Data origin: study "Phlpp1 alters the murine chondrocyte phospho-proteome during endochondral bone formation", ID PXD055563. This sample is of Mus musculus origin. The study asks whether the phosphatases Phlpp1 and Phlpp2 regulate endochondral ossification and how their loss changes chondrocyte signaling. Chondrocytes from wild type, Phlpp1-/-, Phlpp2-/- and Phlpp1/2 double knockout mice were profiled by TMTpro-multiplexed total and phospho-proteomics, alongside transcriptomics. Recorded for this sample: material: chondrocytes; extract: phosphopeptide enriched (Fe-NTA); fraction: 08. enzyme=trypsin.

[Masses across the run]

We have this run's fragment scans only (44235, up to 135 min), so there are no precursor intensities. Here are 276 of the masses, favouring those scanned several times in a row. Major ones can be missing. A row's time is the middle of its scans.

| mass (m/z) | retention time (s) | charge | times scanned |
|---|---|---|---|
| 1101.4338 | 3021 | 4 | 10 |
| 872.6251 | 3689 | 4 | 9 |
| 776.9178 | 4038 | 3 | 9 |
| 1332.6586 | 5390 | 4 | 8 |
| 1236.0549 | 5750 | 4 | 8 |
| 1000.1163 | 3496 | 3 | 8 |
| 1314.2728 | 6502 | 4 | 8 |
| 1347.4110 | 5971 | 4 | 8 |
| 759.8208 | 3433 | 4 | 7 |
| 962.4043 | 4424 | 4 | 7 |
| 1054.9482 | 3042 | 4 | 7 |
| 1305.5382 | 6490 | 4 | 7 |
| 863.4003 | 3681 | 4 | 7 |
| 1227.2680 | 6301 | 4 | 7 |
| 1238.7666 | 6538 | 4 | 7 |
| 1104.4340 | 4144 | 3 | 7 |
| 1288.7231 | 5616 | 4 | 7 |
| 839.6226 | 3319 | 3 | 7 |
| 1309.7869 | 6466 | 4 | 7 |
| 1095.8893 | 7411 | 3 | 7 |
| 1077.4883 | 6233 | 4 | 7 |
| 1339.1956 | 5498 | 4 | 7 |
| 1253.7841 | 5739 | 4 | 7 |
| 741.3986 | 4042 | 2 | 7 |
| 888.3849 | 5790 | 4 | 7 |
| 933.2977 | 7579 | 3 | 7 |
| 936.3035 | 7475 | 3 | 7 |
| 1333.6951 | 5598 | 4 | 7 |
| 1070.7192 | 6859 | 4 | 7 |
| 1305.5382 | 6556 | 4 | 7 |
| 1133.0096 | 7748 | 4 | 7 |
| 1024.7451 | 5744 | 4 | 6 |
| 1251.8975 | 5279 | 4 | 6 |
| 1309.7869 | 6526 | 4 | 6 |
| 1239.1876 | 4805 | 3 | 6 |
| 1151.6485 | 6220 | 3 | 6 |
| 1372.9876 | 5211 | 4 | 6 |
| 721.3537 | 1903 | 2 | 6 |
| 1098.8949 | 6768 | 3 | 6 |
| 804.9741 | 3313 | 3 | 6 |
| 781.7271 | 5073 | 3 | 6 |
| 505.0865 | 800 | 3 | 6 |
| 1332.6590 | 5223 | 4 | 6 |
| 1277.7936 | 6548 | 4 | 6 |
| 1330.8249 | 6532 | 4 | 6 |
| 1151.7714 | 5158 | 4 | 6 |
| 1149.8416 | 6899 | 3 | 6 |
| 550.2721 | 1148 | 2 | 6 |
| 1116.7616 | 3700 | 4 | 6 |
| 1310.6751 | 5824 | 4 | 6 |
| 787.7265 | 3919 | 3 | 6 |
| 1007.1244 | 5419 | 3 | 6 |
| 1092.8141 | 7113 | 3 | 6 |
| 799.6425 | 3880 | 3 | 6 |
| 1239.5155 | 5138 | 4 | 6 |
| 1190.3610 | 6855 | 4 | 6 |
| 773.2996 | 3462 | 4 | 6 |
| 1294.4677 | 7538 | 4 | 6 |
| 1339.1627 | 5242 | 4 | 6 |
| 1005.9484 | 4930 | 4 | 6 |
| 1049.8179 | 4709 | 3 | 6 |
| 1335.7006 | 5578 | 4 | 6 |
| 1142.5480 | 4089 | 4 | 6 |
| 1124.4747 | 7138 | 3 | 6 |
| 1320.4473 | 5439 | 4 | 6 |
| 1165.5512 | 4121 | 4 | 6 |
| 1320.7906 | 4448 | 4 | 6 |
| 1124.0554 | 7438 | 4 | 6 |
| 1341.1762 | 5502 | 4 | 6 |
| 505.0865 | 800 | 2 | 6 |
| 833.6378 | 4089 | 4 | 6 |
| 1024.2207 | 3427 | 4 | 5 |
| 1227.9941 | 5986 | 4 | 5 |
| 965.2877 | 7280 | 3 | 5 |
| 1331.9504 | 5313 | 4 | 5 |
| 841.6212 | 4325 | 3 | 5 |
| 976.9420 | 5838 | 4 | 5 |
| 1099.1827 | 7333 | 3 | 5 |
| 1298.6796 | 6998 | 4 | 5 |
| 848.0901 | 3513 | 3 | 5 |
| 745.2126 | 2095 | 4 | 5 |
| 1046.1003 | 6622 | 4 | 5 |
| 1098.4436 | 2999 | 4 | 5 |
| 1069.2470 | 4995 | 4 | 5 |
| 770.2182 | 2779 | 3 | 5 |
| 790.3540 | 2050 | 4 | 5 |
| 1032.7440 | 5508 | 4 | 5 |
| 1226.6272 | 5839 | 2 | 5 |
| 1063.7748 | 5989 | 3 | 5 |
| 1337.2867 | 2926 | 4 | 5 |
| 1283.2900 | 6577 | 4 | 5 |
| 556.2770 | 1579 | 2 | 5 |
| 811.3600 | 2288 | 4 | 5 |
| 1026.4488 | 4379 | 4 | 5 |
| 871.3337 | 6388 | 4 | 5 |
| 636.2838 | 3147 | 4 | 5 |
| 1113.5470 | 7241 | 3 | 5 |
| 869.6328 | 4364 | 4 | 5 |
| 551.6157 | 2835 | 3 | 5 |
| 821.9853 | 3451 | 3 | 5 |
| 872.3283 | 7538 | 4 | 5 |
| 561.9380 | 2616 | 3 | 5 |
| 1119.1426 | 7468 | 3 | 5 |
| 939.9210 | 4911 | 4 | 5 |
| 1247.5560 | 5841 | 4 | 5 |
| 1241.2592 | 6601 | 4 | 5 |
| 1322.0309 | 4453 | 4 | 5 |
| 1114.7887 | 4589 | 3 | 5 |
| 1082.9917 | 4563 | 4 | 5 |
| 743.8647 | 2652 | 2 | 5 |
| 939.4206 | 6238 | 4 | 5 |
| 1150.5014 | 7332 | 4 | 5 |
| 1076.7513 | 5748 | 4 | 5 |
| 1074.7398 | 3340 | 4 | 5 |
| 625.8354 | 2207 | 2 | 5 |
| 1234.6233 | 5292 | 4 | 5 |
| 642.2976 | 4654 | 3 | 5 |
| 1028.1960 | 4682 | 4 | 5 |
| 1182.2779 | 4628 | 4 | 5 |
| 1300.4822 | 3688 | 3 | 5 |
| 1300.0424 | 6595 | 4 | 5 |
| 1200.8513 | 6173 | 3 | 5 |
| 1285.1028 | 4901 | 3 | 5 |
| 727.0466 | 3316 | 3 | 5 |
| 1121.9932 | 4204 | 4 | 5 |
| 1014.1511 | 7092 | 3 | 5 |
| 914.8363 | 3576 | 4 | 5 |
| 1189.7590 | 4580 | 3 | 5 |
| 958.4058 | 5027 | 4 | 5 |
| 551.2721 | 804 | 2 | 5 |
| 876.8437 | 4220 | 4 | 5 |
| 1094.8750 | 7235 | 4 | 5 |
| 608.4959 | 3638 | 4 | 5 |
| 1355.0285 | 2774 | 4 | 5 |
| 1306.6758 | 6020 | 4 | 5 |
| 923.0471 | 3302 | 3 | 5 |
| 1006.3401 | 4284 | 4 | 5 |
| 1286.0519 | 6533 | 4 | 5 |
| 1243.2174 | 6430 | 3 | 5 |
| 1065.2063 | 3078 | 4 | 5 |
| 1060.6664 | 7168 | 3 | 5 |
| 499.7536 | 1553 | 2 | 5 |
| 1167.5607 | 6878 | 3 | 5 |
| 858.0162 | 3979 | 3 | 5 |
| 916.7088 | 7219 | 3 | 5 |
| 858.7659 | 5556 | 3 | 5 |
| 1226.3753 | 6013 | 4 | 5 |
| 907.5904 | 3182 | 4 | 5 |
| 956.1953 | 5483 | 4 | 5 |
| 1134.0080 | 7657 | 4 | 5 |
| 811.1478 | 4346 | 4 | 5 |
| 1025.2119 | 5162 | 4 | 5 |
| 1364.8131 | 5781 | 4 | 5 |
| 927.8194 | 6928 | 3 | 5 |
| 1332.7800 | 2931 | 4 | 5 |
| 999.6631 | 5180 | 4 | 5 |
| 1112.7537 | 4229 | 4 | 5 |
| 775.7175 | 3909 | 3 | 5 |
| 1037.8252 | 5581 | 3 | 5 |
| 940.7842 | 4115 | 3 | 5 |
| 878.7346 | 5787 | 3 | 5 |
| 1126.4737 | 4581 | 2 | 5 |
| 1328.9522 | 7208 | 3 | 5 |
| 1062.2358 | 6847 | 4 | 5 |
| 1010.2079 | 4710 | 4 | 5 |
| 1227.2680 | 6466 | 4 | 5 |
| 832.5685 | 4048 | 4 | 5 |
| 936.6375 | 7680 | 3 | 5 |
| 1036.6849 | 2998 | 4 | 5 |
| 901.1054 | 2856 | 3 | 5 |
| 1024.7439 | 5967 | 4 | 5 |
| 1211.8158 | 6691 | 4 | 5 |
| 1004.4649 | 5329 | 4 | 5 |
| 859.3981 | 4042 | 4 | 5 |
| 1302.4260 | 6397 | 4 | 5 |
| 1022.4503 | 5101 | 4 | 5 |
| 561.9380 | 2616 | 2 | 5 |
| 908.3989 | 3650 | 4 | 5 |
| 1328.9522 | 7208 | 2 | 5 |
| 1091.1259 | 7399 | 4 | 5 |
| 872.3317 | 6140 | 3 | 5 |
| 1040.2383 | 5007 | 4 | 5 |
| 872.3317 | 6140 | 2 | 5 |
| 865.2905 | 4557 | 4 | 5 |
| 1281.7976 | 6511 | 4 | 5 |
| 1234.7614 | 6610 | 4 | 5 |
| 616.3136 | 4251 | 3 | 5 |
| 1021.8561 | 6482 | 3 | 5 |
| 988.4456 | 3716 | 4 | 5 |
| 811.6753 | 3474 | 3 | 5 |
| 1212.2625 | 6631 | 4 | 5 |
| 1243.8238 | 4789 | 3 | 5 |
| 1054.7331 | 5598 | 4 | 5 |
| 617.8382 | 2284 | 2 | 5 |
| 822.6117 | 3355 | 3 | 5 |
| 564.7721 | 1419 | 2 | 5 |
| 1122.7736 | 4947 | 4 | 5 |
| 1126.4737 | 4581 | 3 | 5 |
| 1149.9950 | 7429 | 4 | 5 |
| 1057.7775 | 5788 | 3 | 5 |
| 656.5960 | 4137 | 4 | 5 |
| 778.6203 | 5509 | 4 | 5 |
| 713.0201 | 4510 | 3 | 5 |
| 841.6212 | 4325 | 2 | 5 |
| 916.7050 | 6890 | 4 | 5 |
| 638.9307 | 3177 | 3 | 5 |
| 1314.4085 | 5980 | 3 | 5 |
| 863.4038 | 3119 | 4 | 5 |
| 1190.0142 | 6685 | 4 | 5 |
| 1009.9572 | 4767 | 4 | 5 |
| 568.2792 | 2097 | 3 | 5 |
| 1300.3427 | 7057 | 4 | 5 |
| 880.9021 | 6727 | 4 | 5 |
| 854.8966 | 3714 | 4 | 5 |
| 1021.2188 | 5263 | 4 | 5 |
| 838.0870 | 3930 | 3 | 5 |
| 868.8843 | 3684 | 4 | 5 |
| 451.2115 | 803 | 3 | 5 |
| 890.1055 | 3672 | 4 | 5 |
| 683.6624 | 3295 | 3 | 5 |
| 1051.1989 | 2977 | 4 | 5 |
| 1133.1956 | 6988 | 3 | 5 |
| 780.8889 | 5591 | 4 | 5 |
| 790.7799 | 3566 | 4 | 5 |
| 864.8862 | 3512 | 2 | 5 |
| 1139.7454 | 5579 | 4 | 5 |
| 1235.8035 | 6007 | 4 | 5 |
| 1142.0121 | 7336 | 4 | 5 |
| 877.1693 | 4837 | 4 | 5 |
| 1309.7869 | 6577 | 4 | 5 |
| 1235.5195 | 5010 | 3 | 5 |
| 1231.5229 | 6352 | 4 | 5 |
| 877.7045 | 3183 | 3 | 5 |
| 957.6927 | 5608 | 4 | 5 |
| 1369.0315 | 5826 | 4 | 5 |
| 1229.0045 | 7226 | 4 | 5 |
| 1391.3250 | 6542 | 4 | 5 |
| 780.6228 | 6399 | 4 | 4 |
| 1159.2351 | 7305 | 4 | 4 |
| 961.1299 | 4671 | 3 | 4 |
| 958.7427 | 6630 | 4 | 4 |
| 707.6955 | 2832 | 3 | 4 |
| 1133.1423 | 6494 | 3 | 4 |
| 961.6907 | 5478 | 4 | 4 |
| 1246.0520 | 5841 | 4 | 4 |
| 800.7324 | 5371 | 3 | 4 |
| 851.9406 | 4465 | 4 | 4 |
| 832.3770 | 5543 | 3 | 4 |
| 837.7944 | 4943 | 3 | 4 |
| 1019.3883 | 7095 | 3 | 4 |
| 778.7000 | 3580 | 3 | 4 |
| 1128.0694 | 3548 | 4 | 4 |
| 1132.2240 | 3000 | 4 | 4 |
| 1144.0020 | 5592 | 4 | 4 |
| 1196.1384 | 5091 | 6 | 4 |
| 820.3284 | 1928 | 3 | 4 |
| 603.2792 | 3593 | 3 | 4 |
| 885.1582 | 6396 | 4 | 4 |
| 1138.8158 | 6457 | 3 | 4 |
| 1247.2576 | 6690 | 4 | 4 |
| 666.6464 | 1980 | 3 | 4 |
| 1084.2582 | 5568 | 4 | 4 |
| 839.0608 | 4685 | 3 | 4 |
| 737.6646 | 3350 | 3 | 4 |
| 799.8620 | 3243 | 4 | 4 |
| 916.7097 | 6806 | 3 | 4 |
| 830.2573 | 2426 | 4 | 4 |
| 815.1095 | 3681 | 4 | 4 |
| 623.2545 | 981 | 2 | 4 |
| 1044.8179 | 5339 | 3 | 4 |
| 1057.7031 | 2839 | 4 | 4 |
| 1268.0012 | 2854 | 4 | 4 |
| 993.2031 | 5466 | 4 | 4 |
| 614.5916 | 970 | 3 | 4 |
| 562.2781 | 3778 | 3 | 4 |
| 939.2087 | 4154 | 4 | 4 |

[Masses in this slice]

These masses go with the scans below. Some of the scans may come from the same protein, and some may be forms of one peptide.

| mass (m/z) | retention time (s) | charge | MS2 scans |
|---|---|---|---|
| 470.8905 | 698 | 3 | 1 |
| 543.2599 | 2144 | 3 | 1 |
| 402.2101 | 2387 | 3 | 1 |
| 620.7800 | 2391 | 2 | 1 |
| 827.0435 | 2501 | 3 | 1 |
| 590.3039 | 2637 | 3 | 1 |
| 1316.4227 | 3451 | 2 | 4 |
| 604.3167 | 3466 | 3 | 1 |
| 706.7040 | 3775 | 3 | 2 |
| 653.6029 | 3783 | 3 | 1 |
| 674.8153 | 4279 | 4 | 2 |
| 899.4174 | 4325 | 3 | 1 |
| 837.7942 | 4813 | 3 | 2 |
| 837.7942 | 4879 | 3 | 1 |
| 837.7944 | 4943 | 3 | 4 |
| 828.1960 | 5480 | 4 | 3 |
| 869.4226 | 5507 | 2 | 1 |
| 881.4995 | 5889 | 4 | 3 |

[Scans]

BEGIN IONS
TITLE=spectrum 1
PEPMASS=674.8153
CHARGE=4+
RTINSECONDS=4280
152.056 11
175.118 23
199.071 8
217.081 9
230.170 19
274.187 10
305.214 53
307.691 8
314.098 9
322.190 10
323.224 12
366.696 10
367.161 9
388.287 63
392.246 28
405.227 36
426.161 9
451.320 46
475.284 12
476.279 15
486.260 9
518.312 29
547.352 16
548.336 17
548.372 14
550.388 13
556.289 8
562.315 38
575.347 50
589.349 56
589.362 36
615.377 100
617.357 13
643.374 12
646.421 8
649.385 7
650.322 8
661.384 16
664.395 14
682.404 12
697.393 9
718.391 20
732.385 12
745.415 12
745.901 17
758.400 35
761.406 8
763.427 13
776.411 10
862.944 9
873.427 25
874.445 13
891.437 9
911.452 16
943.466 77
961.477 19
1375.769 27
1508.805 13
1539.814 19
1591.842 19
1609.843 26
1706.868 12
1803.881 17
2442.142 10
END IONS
Best hit: [TMTpro]-ST[Phospho]SVDDTDK[TMTpro]SSS[Phospho]EAIMVR - less likely / [TMTpro]-ST[Phospho]SVDDTDK[TMTpro]SS[Phospho]SEAIMVR - less likely / [TMTpro]-STS[Phospho]VDDTDK[TMTpro]SSS[Phospho]EAIMVR - less likely / [TMTpro]-STS[Phospho]VDDTDK[TMTpro]SS[Phospho]SEAIMVR - less likely
Peak labels for the leading candidate: 175.118 y1, 274.187 y2, 305.214 tag ion, 392.246 b1, 405.227 y3, 475.284 b2-H3PO4, 518.312 y4, 562.315 b3-H3PO4, 589.349 y5, 649.385 internal TDK[TMTpro], 650.322 prec-H3PO4++++, 661.384 b4-H3PO4, 697.393 y10-H3PO4++, 718.391 y6, 776.411 b5-H3PO4, 862.944 y13-H3PO4++, 874.445 y8-H3PO4, 891.437 b6-H3PO4, 961.477 y9-H3PO4, 1508.805 y11-H3PO4, 1539.814 b9-H3PO4, 1609.843 y12-H3PO4

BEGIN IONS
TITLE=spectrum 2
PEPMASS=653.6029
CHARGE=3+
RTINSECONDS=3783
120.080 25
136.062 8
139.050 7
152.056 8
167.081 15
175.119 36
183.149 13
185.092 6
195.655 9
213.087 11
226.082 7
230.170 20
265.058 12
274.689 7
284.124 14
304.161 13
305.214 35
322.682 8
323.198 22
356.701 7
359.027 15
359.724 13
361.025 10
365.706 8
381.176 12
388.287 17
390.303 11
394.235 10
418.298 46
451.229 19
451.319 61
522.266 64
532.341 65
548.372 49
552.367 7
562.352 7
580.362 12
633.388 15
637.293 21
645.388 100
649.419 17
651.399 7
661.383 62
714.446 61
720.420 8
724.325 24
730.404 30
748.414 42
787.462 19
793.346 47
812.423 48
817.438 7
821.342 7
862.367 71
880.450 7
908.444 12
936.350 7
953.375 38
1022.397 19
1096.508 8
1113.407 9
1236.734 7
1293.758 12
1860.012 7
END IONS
Best hit: [TMTpro]-LNESC[Carbamidomethyl]C[Carbamidomethyl]S[Phospho]SDAFER - highly likely
Peak labels: 120.080 imm. F, 175.119 y1, 304.161 y2, 305.214 tag ion, 390.303 a1, 418.298 b1, 451.229 y3, 522.266 y4, 532.341 b2, 633.388 a3, 637.293 y5, 661.383 b3, 720.420 a4, 724.325 y6, 730.404 b4-H2O, 748.414 b4, 793.346 y7-H3PO4, 880.450 a5, 908.444 b5, 953.375 y8-H3PO4, 1113.407 y9-H3PO4

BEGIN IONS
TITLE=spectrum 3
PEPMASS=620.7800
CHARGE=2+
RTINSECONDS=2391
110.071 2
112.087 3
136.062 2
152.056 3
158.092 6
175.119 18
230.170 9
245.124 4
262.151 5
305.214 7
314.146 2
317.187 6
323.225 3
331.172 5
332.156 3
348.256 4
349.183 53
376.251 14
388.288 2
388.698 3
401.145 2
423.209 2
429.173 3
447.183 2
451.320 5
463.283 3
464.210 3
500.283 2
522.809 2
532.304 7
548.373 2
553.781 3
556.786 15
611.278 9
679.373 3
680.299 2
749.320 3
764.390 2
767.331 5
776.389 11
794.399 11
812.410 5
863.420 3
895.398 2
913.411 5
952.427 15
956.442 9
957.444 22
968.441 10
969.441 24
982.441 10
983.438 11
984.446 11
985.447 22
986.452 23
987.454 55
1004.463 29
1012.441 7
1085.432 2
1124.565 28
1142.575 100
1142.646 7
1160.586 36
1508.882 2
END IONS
Best hit: [TMTpro]-ASS[Phospho]FDSSR - almost certain
Peak labels: 112.087 imm. R-NH3, 158.092 y1-NH3, 175.119 y1, 245.124 y2-NH3, 262.151 y2, 305.214 tag ion, 331.172 y3-H2O, 332.156 y3-NH3, 348.256 a1, 349.183 y3, 376.251 b1, 447.183 y4-NH3, 463.283 b2, 464.210 y4, 532.304 b3-H3PO4, 611.278 y5, 679.373 b4-H3PO4, 680.299 y6-H3PO4, 767.331 y7-H3PO4, 794.399 b5-H3PO4

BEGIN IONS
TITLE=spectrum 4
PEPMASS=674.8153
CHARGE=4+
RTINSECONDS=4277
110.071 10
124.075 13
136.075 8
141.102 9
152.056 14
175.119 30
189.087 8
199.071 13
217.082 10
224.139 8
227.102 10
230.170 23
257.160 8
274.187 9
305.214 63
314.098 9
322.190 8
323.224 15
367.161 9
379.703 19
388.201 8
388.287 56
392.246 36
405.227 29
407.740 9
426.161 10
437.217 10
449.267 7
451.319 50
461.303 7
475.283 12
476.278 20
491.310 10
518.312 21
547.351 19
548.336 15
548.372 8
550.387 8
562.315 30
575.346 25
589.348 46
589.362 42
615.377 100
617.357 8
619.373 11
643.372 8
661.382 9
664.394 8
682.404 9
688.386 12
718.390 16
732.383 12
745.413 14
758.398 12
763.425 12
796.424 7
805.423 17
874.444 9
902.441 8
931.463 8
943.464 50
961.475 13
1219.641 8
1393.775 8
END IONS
Best hit: [TMTpro]-STS[Phospho]VDDTDK[TMTpro]SS[Phospho]SEAIMVR - less likely / [TMTpro]-ST[Phospho]SVDDTDK[TMTpro]SS[Phospho]SEAIMVR - less likely / [TMTpro]-STSVDDT[Phospho]DK[TMTpro]SS[Phospho]SEAIMVR - less likely / [TMTpro]-STS[Phospho]VDDTDK[TMTpro]S[Phospho]SSEAIMVR - less likely
Peak labels for the leading candidate: 175.119 y1, 257.160 y2-NH3, 274.187 y2, 305.214 tag ion, 388.201 y3-NH3, 392.246 b1, 405.227 y3, 475.283 b2-H2O, 518.312 y4, 562.315 b3-H3PO4, 589.348 y5, 661.382 b4-H3PO4, 718.390 y6, 805.423 y7, 874.444 y8-H3PO4, 961.475 y9-H3PO4, 1393.775 y10-H3PO4

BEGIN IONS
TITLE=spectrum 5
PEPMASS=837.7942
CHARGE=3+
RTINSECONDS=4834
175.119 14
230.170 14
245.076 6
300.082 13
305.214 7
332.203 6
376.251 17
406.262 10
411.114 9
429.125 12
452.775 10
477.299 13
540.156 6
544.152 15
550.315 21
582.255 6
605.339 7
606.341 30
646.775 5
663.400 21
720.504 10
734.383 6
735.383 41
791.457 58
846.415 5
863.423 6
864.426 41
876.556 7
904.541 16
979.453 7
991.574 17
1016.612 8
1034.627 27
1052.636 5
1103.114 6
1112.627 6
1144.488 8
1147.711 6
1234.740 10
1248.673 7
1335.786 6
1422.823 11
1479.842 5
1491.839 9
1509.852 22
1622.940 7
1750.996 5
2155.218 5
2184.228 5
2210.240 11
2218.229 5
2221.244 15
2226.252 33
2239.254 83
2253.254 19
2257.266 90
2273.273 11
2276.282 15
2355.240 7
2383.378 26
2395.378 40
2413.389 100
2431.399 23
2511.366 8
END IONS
Best hit: [TMTpro]-TGSLQLSSTSIGTSS[Phospho]LK[TMTpro]R - about even / [TMTpro]-TGSLQLSSTSIGTS[Phospho]SLK[TMTpro]R - less likely
Peak labels for the leading candidate: 175.119 y1, 305.214 tag ion, 406.262 b1, 550.315 b3, 663.400 b4, 720.504 y3, 791.457 b5, 876.556 y5-H3PO4, 904.541 b6, 991.574 b7, 1034.627 y7-H3PO4, 1147.711 y8-H3PO4, 1234.740 y9-H3PO4, 1248.673 b10-H2O, 1335.786 y10-H3PO4, 1422.823 y11-H3PO4, 1509.852 y12-H3PO4, 1622.940 y13-H3PO4, 1750.996 y14-H3PO4, 2511.366 prec

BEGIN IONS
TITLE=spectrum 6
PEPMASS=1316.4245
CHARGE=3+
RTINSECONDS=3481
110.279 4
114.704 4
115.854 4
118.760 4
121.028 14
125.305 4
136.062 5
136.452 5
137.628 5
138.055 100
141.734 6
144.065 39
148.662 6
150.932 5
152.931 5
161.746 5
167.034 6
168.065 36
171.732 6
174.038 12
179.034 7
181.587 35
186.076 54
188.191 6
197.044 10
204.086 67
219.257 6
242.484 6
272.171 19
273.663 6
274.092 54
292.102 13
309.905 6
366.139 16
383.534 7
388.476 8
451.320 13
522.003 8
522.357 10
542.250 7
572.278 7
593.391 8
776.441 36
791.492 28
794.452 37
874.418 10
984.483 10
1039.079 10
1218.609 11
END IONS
Best hit: unknown

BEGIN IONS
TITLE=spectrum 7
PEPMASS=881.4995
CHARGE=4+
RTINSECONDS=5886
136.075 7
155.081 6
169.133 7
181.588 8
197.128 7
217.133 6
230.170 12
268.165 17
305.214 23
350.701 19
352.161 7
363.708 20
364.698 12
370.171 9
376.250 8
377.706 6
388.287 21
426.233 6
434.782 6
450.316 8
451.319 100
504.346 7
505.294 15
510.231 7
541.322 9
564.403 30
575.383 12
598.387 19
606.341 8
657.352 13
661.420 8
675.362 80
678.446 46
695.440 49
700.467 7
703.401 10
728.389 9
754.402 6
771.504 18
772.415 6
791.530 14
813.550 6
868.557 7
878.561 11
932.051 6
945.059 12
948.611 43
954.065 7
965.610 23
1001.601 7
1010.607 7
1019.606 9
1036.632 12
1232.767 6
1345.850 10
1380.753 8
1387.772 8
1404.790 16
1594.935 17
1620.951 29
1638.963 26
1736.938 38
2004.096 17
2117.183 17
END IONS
Best hit: [TMTpro]-AETS[Phospho]PPPVAAK[TMTpro]PVALPGSQGTSLNLK[TMTpro] - almost certain
Peak labels: 268.165 internal PVA, 305.214 tag ion, 370.171 internal PGSQ, 376.250 b1, 451.319 y1, 505.294 b2, 564.403 y2, 575.383 internal AAK[TMTpro], 606.341 b3, 661.420 y3-NH3, 675.362 b4-H3PO4, 678.446 y3, 700.467 internal AK[TMTpro]PV, 703.401 y11++, 771.504 internal PVAAK[TMTpro], 772.415 b5-H3PO4, 791.530 y4, 868.557 internal PPVAAK[TMTpro], 878.561 y5, 954.065 b14-H3PO4++, 1010.607 b15-H3PO4++, 1019.606 y7-NH3, 1036.632 y7, 1387.772 y11-H2O

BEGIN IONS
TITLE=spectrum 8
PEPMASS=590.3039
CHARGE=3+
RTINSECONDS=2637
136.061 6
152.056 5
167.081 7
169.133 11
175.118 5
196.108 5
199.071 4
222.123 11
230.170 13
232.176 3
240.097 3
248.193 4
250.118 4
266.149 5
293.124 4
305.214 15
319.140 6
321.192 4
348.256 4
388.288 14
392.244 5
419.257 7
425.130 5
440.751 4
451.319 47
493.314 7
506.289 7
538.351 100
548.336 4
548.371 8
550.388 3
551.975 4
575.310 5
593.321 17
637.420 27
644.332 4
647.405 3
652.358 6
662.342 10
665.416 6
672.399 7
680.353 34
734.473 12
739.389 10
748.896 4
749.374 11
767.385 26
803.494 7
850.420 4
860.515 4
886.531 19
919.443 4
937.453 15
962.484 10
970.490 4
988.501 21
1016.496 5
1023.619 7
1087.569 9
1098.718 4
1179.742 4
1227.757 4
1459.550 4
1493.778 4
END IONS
Best hit: [TMTpro]-NSSSSTS[Phospho]PVSK[TMTpro] - highly likely
Peak labels: 305.214 tag ion, 419.257 b1, 451.319 y1, 506.289 b2, 538.351 y2, 575.310 b3-H2O, 593.321 b3, 637.420 y3, 652.358 a4, 662.342 b4-H2O, 680.353 b4, 734.473 y4, 739.389 a5, 749.374 b5-H2O, 767.385 b5, 803.494 y5-H3PO4, 850.420 b6-H2O, 937.453 b7-H3PO4

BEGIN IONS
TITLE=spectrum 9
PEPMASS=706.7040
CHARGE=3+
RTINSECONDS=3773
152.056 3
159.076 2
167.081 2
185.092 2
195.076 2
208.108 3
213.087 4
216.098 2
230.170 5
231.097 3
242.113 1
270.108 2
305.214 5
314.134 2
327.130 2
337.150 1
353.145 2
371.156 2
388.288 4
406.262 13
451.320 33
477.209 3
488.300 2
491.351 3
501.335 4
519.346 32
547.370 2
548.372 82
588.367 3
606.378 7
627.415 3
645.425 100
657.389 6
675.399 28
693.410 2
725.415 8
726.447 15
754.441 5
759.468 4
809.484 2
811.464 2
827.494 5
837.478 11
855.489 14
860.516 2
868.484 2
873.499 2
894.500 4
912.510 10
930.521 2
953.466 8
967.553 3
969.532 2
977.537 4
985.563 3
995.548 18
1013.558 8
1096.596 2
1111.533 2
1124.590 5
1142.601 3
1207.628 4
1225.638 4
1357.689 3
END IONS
Best hit: [TMTpro]-TLSS[Phospho]PTGTETNPPK[TMTpro] - more likely than not / [TMTpro]-TLSSPT[Phospho]GTETNPPK[TMTpro] - less likely
Peak labels for the leading candidate: 159.076 internal TG, 213.087 internal TE-H2O, 216.098 internal TN, 231.097 internal TE, 305.214 tag ion, 406.262 b1, 451.320 y1, 491.351 a2, 501.335 b2-H2O, 519.346 b2, 548.372 y2, 588.367 b3-H2O, 606.378 b3, 627.415 y3-H2O, 645.425 y3, 675.399 b4-H3PO4, 759.468 y4, 860.516 y5, 873.499 b6-H3PO4, 930.521 b7-H3PO4, 953.466 b6-H2O, 1111.533 b8-H2O

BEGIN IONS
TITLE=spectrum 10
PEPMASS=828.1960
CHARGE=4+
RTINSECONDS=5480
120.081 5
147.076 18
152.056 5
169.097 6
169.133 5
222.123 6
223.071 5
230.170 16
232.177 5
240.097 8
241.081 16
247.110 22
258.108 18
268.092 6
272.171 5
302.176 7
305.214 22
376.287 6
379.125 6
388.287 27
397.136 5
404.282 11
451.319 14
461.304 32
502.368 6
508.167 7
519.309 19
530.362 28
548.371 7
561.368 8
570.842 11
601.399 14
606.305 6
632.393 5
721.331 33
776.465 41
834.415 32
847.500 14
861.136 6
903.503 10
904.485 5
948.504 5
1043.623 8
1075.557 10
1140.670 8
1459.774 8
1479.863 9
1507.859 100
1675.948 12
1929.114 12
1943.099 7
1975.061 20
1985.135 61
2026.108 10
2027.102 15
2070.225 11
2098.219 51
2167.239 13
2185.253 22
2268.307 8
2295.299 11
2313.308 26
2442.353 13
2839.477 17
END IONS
Best hit: [TMTpro]-ADDDIIQK[TMTpro]PAETS[Phospho]PPPVAPK[TMTpro]PM - more likely than not / [TMTpro]-ADDDIIQK[TMTpro]PAET[Phospho]SPPPVAPK[TMTpro]PM - less likely
Peak labels for the leading candidate: 247.110 y2, 305.214 tag ion, 570.842 y8++, 601.399 internal K[TMTpro]PA, 606.305 b3, 721.331 b4, 776.465 y4, 834.415 b5, 847.500 y5, 1043.623 y7, 1075.557 b7, 1140.670 y8, 1479.863 a8, 1507.859 b8, 1675.948 b10, 1975.061 b13-H3PO4

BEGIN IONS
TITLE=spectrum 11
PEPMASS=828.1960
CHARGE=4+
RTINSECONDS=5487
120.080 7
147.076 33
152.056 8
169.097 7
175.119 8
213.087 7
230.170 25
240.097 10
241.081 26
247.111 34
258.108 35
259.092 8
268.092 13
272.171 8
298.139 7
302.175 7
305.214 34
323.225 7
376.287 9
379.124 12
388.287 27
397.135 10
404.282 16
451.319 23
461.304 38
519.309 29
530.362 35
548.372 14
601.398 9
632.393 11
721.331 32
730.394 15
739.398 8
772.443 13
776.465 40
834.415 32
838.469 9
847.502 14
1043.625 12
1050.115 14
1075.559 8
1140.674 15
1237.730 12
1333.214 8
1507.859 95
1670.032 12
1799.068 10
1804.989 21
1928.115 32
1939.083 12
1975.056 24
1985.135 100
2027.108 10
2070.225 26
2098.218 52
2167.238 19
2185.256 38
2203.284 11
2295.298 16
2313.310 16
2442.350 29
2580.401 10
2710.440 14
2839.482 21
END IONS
Best hit: [TMTpro]-ADDDIIQK[TMTpro]PAETS[Phospho]PPPVAPK[TMTpro]PM - highly likely / [TMTpro]-ADDDIIQK[TMTpro]PAET[Phospho]SPPPVAPK[TMTpro]PM - less likely
Peak labels for the leading candidate: 247.111 y2, 298.139 internal PAE, 305.214 tag ion, 601.398 internal K[TMTpro]PA, 721.331 b4, 776.465 y4, 834.415 b5, 847.502 y5, 1043.625 y7, 1075.559 b7, 1140.674 y8, 1237.730 y9, 1507.859 b8, 1804.989 b11, 1975.056 b13-H3PO4

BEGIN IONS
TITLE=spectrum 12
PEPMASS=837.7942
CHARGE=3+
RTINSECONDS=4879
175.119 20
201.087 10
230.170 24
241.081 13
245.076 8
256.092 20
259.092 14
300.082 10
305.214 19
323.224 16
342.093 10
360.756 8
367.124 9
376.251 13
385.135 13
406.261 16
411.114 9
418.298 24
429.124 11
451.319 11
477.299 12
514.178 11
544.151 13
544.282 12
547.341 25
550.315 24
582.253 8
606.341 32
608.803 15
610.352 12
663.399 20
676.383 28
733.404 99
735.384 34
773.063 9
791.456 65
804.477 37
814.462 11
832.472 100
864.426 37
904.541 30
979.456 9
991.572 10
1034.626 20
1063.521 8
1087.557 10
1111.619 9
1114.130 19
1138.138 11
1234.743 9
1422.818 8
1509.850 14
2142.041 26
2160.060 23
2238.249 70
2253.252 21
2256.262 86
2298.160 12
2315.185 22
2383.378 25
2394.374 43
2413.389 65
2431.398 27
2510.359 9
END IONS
Best hit: [TMTpro]-TGSLQLSSTSIGTSS[Phospho]LK[TMTpro]R - about even / [TMTpro]-TGSLQLSSTSIGTS[Phospho]SLK[TMTpro]R - less likely / [TMTpro]-TGSLQLSSTSIGT[Phospho]SSLK[TMTpro]R - less likely
Peak labels for the leading candidate: 175.119 y1, 305.214 tag ion, 360.756 y3++, 406.261 b1, 550.315 b3, 663.399 b4, 791.456 b5, 904.541 b6, 991.572 b7, 1034.626 y7-H3PO4, 1234.743 y9-H3PO4, 1422.818 y11-H3PO4, 1509.850 y12-H3PO4

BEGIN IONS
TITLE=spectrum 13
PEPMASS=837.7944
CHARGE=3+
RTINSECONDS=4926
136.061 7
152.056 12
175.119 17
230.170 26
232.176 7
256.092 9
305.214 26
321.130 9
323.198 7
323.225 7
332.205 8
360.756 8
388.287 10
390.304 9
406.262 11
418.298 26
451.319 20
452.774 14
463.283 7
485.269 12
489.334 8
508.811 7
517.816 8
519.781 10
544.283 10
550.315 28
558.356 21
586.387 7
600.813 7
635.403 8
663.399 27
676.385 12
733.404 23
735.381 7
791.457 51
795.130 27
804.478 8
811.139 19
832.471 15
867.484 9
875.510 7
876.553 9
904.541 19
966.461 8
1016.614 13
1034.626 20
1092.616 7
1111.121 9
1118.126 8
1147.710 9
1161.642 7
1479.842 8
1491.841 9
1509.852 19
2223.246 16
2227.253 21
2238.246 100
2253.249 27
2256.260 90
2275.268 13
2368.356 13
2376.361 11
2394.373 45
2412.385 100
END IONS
Best hit: [TMTpro]-TGSLQLSSTSIGTSS[Phospho]LK[TMTpro]R - about even / [TMTpro]-TGSLQLSSTSIGTS[Phospho]SLK[TMTpro]R - about even
Peak labels for the leading candidate: 175.119 y1, 305.214 tag ion, 360.756 y3++, 406.262 b1, 463.283 b2, 517.816 y7-H3PO4++, 550.315 b3, 635.403 a4, 663.399 b4, 791.457 b5, 876.553 y5-H3PO4, 904.541 b6, 1034.626 y7-H3PO4, 1147.710 y8-H3PO4, 1161.642 b9-H2O, 1509.852 y12-H3PO4

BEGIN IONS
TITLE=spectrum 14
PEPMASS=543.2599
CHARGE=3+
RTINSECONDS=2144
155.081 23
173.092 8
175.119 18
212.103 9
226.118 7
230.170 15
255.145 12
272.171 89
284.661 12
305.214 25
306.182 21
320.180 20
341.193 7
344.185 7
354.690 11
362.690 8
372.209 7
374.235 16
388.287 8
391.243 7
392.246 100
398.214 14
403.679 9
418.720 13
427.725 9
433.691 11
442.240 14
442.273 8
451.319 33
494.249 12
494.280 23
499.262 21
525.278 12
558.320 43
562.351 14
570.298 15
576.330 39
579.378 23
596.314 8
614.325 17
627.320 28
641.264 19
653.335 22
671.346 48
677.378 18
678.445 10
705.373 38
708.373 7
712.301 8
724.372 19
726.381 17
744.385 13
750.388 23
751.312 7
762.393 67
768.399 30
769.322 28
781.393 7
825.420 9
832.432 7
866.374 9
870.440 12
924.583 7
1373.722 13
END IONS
Best hit: [TMTpro]-SPSEGPGATTS[Phospho]PR - almost certain
Peak labels: 155.081 internal GP, 173.092 internal AT, 175.119 y1, 212.103 internal GPG, 226.118 internal PGA, 255.145 y2-NH3, 272.171 y2, 305.214 tag ion, 341.193 y3-H3PO4, 392.246 b1, 433.691 y8++, 442.240 y4-H3PO4, 558.320 b3-H2O, 576.330 b3, 614.325 y6-H3PO4, 641.264 y5, 671.346 y7-H3PO4, 677.378 a4, 705.373 b4, 712.301 y6, 744.385 b5-H2O, 751.312 y7-H2O, 762.393 b5, 768.399 y8-H3PO4, 769.322 y7, 825.420 y9-H3PO4, 866.374 y8

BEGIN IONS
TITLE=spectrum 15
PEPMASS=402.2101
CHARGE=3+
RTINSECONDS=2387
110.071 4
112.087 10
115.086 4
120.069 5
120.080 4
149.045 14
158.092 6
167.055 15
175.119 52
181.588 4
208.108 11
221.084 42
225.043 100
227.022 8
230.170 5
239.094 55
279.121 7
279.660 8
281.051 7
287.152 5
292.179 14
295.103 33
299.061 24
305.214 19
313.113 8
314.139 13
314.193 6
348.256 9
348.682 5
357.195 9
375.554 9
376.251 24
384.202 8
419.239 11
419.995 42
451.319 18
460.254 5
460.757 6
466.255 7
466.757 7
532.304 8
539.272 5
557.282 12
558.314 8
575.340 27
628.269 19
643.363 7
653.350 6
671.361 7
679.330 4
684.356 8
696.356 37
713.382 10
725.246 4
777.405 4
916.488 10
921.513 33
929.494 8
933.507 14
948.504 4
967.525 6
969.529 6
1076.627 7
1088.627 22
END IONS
Best hit: [TMTpro]-ASS[Phospho]PFRR - more likely than not / [TMTpro]-AS[Phospho]SPFRR - less likely
Peak labels for the leading candidate: 112.087 imm. R-NH3, 120.080 imm. F, 158.092 y1-NH3, 175.119 y1, 279.660 y4-NH3++, 305.214 tag ion, 314.193 y2-NH3, 348.256 a1, 376.251 b1, 532.304 b3-H3PO4, 558.314 y4-NH3, 575.340 y4

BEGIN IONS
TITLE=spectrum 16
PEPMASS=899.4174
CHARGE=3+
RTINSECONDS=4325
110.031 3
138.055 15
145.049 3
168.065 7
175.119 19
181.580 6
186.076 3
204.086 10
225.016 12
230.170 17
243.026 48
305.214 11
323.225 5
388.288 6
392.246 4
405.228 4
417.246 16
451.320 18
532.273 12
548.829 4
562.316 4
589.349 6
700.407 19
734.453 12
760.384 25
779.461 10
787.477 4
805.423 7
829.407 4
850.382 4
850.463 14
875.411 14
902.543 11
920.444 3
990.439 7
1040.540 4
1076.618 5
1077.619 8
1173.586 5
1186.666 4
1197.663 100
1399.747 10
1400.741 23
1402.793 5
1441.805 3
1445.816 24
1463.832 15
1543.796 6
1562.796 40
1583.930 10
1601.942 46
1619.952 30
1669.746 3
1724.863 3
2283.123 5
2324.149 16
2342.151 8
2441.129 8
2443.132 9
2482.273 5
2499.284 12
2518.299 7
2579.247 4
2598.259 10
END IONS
Best hit: [TMTpro]-ST[Phospho]SVDDT[Phospho]DK[TMTpro]SSSEAIMVR - less likely / [TMTpro]-STS[Phospho]VDDT[Phospho]DK[TMTpro]SSSEAIMVR - less likely / [TMTpro]-ST[Phospho]SVDDTDK[TMTpro]SS[Phospho]SEAIMVR - less likely / [TMTpro]-STS[Phospho]VDDTDK[TMTpro]SS[Phospho]SEAIMVR - less likely
Peak labels for the leading candidate: 175.119 y1, 305.214 tag ion, 392.246 b1, 405.228 y3, 562.316 b3-H3PO4, 589.349 y5, 805.423 y7, 850.382 b9-H2O++

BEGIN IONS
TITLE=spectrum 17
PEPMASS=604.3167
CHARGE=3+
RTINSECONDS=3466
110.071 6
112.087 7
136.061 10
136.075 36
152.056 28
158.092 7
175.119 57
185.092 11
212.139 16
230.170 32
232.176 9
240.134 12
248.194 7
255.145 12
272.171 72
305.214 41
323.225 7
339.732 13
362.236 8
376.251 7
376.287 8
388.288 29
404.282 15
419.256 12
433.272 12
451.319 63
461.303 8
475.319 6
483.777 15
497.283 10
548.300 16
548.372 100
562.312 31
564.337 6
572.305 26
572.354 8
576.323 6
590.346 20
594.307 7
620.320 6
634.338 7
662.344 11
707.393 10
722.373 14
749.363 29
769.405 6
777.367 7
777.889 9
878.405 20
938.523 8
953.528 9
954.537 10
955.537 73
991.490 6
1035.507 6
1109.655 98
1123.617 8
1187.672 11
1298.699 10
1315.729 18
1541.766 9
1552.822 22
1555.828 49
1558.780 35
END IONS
Best hit: [TMTpro]-VADNS[Phospho]FDAK[TMTpro]R - about even
Peak labels: 112.087 imm. R-NH3, 158.092 y1-NH3, 175.119 y1, 305.214 tag ion, 339.732 y3++, 376.287 a1, 404.282 b1, 475.319 b2, 562.312 y7-H3PO4++, 590.346 b3, 1035.507 b7-H3PO4, 1123.617 y7-H3PO4

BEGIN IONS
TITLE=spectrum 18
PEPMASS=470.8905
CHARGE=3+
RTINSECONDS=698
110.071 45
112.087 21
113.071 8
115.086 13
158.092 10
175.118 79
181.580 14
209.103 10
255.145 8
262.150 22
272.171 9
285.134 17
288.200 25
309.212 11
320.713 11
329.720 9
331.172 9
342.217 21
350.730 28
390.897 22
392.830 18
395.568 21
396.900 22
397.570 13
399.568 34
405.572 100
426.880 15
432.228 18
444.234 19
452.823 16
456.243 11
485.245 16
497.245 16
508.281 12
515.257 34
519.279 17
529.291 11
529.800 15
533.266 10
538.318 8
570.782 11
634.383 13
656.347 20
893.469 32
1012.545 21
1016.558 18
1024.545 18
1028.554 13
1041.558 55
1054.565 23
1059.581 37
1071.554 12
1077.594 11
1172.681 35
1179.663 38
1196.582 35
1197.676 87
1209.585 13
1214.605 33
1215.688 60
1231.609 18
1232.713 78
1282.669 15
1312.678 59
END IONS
Best hit: unidentified

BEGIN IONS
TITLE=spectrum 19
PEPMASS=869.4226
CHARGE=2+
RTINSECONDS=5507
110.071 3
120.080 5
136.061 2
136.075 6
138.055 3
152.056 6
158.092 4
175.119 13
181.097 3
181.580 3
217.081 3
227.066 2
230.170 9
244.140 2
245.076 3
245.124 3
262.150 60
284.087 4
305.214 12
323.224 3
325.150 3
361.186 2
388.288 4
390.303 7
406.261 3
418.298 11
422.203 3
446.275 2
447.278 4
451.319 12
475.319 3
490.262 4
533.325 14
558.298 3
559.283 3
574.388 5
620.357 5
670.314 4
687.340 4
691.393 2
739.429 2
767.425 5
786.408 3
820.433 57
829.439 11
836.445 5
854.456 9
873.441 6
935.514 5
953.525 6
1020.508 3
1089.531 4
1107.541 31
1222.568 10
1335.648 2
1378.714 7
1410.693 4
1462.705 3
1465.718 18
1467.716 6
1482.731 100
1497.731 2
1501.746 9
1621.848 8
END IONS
Best hit: [TMTpro]-IDSFSVQS[Phospho]LDSR - almost certain
Peak labels: 120.080 imm. F, 158.092 y1-NH3, 175.119 y1, 244.140 y2-H2O, 245.124 y2-NH3, 262.150 y2, 305.214 tag ion, 390.303 a1, 418.298 b1, 490.262 y4, 533.325 b2, 559.283 y5-H3PO4, 620.357 b3, 687.340 y6-H3PO4, 739.429 a4, 767.425 b4, 786.408 y7-H3PO4, 820.433 prec-H3PO4++, 836.445 b5-H2O, 854.456 b5, 873.441 y8-H3PO4, 935.514 b6-H2O, 953.525 b6, 1020.508 y9-H3PO4, 1107.541 y10-H3PO4, 1222.568 y11-H3PO4, 1378.714 b10-H3PO4

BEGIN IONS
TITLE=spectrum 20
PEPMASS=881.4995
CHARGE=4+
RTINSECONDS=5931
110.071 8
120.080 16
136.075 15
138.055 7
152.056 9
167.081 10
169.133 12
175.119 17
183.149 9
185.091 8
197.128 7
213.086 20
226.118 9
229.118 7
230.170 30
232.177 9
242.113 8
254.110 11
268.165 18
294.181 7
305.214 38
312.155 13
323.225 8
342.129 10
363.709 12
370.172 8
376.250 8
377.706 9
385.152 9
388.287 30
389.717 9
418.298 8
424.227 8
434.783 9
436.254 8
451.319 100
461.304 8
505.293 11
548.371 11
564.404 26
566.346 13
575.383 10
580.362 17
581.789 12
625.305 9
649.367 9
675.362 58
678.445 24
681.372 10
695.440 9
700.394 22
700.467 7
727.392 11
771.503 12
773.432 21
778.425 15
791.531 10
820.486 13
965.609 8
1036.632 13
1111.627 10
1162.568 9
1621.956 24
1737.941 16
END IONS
The same precursor as scan 7. Shared peaks include that scan's b1, b2, y1, y2, y3, y4 and y7.
Best hit: [TMTpro]-AETS[Phospho]PPPVAAK[TMTpro]PVALPGSQGTSLNLK[TMTpro] - more likely than not / [TMTpro]-AET[Phospho]SPPPVAAK[TMTpro]PVALPGSQGTSLNLK[TMTpro] - less likely
Peak labels for the leading candidate: 242.113 internal PGS, 268.165 internal PVA, 294.181 internal PPV, 305.214 tag ion, 370.172 internal PGSQ, 376.250 b1, 436.254 internal PPVAA, 451.319 y1, 505.293 b2, 564.404 y2, 575.383 internal AAK[TMTpro], 675.362 b4-H3PO4, 678.445 y3, 700.467 internal AK[TMTpro]PV, 771.503 internal PVAAK[TMTpro], 791.531 y4, 1036.632 y7, 1737.941 b11

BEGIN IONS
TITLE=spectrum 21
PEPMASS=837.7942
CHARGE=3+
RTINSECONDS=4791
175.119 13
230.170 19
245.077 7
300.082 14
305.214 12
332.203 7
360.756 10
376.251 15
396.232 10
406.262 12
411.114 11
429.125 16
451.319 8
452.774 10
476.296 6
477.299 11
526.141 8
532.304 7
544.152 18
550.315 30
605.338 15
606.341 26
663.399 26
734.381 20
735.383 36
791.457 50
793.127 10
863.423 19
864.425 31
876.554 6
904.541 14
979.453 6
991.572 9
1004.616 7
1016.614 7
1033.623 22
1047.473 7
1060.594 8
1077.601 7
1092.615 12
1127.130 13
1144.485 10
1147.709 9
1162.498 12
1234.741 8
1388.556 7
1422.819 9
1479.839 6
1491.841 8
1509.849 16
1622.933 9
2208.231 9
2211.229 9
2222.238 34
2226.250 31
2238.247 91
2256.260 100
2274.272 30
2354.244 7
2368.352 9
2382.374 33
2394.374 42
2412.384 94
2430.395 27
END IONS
Best hit: [TMTpro]-TGSLQLSSTSIGTSS[Phospho]LK[TMTpro]R - about even / [TMTpro]-TGSLQLSSTSIGTS[Phospho]SLK[TMTpro]R - about even / [TMTpro]-TGSLQLSSTSIGT[Phospho]SSLK[TMTpro]R - less likely
Peak labels for the leading candidate: 175.119 y1, 305.214 tag ion, 360.756 y3++, 406.262 b1, 532.304 b3-H2O, 550.315 b3, 663.399 b4, 791.457 b5, 876.554 y5-H3PO4, 904.541 b6, 991.572 b7, 1060.594 b8-H2O, 1147.709 y8-H3PO4, 1234.741 y9-H3PO4, 1422.819 y11-H3PO4, 1509.849 y12-H3PO4, 1622.933 y13-H3PO4

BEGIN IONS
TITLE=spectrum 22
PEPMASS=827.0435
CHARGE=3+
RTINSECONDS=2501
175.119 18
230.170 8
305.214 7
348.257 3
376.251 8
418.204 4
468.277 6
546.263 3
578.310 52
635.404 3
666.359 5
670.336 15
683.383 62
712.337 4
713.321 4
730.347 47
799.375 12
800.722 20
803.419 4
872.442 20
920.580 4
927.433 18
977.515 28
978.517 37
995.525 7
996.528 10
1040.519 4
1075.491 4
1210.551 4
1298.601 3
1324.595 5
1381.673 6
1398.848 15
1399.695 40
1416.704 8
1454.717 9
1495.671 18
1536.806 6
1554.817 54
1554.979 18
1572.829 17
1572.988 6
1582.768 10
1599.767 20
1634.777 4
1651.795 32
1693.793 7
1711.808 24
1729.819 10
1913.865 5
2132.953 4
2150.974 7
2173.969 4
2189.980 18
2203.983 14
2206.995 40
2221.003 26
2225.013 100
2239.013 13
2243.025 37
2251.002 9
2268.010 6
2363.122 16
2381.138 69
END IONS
Best hit: [TMTpro]-YSDEQLNSGRQS[Phospho]PSQNER - almost certain
Peak labels: 175.119 y1, 305.214 tag ion, 418.204 y3, 468.277 b1, 546.263 y4, 670.336 b3, 712.337 y6-H2O, 713.321 y6-NH3, 730.347 y6, 799.375 b4, 927.433 b5, 1040.519 b6, 1454.717 b10, 1582.768 b11, 1651.795 b12-H3PO4, 1711.808 y15-H3PO4, 1913.865 y17-H3PO4

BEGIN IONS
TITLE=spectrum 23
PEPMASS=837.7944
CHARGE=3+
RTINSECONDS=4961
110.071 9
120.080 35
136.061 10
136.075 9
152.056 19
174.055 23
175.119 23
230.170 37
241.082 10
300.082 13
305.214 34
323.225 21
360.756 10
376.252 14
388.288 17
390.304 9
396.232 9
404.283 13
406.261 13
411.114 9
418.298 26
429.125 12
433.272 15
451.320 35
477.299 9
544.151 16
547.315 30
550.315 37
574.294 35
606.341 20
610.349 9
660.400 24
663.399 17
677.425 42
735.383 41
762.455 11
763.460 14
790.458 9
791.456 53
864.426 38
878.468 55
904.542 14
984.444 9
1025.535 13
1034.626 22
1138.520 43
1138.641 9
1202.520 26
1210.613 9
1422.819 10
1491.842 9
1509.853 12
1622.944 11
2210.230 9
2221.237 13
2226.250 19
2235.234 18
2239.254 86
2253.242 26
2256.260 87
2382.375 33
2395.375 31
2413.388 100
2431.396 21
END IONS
Best hit: [TMTpro]-TGSLQLSSTSIGTSS[Phospho]LK[TMTpro]R - about even / [TMTpro]-TGSLQLSSTSIGTS[Phospho]SLK[TMTpro]R - less likely / [TMTpro]-TGSLQLSSTSIGT[Phospho]SSLK[TMTpro]R - less likely
Peak labels for the leading candidate: 175.119 y1, 305.214 tag ion, 360.756 y3++, 406.261 b1, 550.315 b3, 663.399 b4, 763.460 a5, 791.456 b5, 904.542 b6, 1034.626 y7-H3PO4, 1422.819 y11-H3PO4, 1509.853 y12-H3PO4, 1622.944 y13-H3PO4

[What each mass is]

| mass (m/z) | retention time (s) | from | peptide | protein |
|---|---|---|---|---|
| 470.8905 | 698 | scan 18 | unknown | - |
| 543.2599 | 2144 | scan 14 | [TMTpro]-SPSEGPGATTS[Phospho]PR | Apc |
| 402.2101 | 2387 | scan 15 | [TMTpro]-ASS[Phospho]PFRR (site uncertain) | Nolc1 |
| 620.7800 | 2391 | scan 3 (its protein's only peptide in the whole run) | [TMTpro]-ASS[Phospho]FDSSR | Pcnx1 (rests on one peptide) |
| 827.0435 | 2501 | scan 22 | [TMTpro]-YSDEQLNSGRQS[Phospho]PSQNER | Apc |
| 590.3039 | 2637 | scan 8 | [TMTpro]-NSSSSTS[Phospho]PVSK[TMTpro] | Apc |
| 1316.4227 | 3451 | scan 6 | unknown | - |
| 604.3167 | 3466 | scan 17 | [TMTpro]-VADNS[Phospho]FDAK[TMTpro]R (uncertain) | Nolc1, if the peptide is right |
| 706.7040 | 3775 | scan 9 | [TMTpro]-TLSS[Phospho]PTGTETNPPK[TMTpro] (site uncertain) | Cobll1 |
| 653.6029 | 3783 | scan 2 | [TMTpro]-LNESC[Carbamidomethyl]C[Carbamidomethyl]S[Phospho]SDAFER | Tmf1 |
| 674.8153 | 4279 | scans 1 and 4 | [TMTpro]-STS[Phospho]VDDTDK[TMTpro]SS[Phospho]SEAIMVR (site uncertain) | Cobll1 |
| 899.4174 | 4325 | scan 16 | [TMTpro]-ST[Phospho]SVDDT[Phospho]DK[TMTpro]SSSEAIMVR (only a guess) | Cobll1, if the peptide is right |
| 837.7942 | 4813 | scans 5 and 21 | [TMTpro]-TGSLQLSSTSIGTSS[Phospho]LK[TMTpro]R (site uncertain) | Cobll1 |
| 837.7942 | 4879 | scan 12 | [TMTpro]-TGSLQLSSTSIGTSS[Phospho]LK[TMTpro]R (site uncertain) | Cobll1 |
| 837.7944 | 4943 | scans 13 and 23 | [TMTpro]-TGSLQLSSTSIGTSS[Phospho]LK[TMTpro]R (site uncertain) | Cobll1 |
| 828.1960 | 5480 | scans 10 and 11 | [TMTpro]-ADDDIIQK[TMTpro]PAETS[Phospho]PPPVAPK[TMTpro]PM (site uncertain) | Cobll1 |
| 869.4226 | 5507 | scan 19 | [TMTpro]-IDSFSVQS[Phospho]LDSR | Tmf1 |
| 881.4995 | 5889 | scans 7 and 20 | [TMTpro]-AETS[Phospho]PPPVAAK[TMTpro]PVALPGSQGTSLNLK[TMTpro] | Cobll1 |

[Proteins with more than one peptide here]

- Scans 1, 4, 5, 7, 9, 10, 11, 12, 13, 20, 21 and 23: 5 peptides of Cordon-bleu protein-like 1 (Cobll1, Q3UMF0). These scans cover residues 364-399, 894-907, 1016-1037 and 1089-1114 of its 1273 residues. Scan 16 may belong here too.
- Scans 2 and 19: 2 peptides of TATA element modulatory factor (Tmf1, B9EKI3). These scans cover residues 309-333 of its 1091 residues.
- Scans 8, 14 and 22: 3 peptides of Adenomatous polyposis coli protein (Apc, Q61315). These scans cover residues 1029-1046, 2238-2248 and 2260-2272 of its 2845 residues.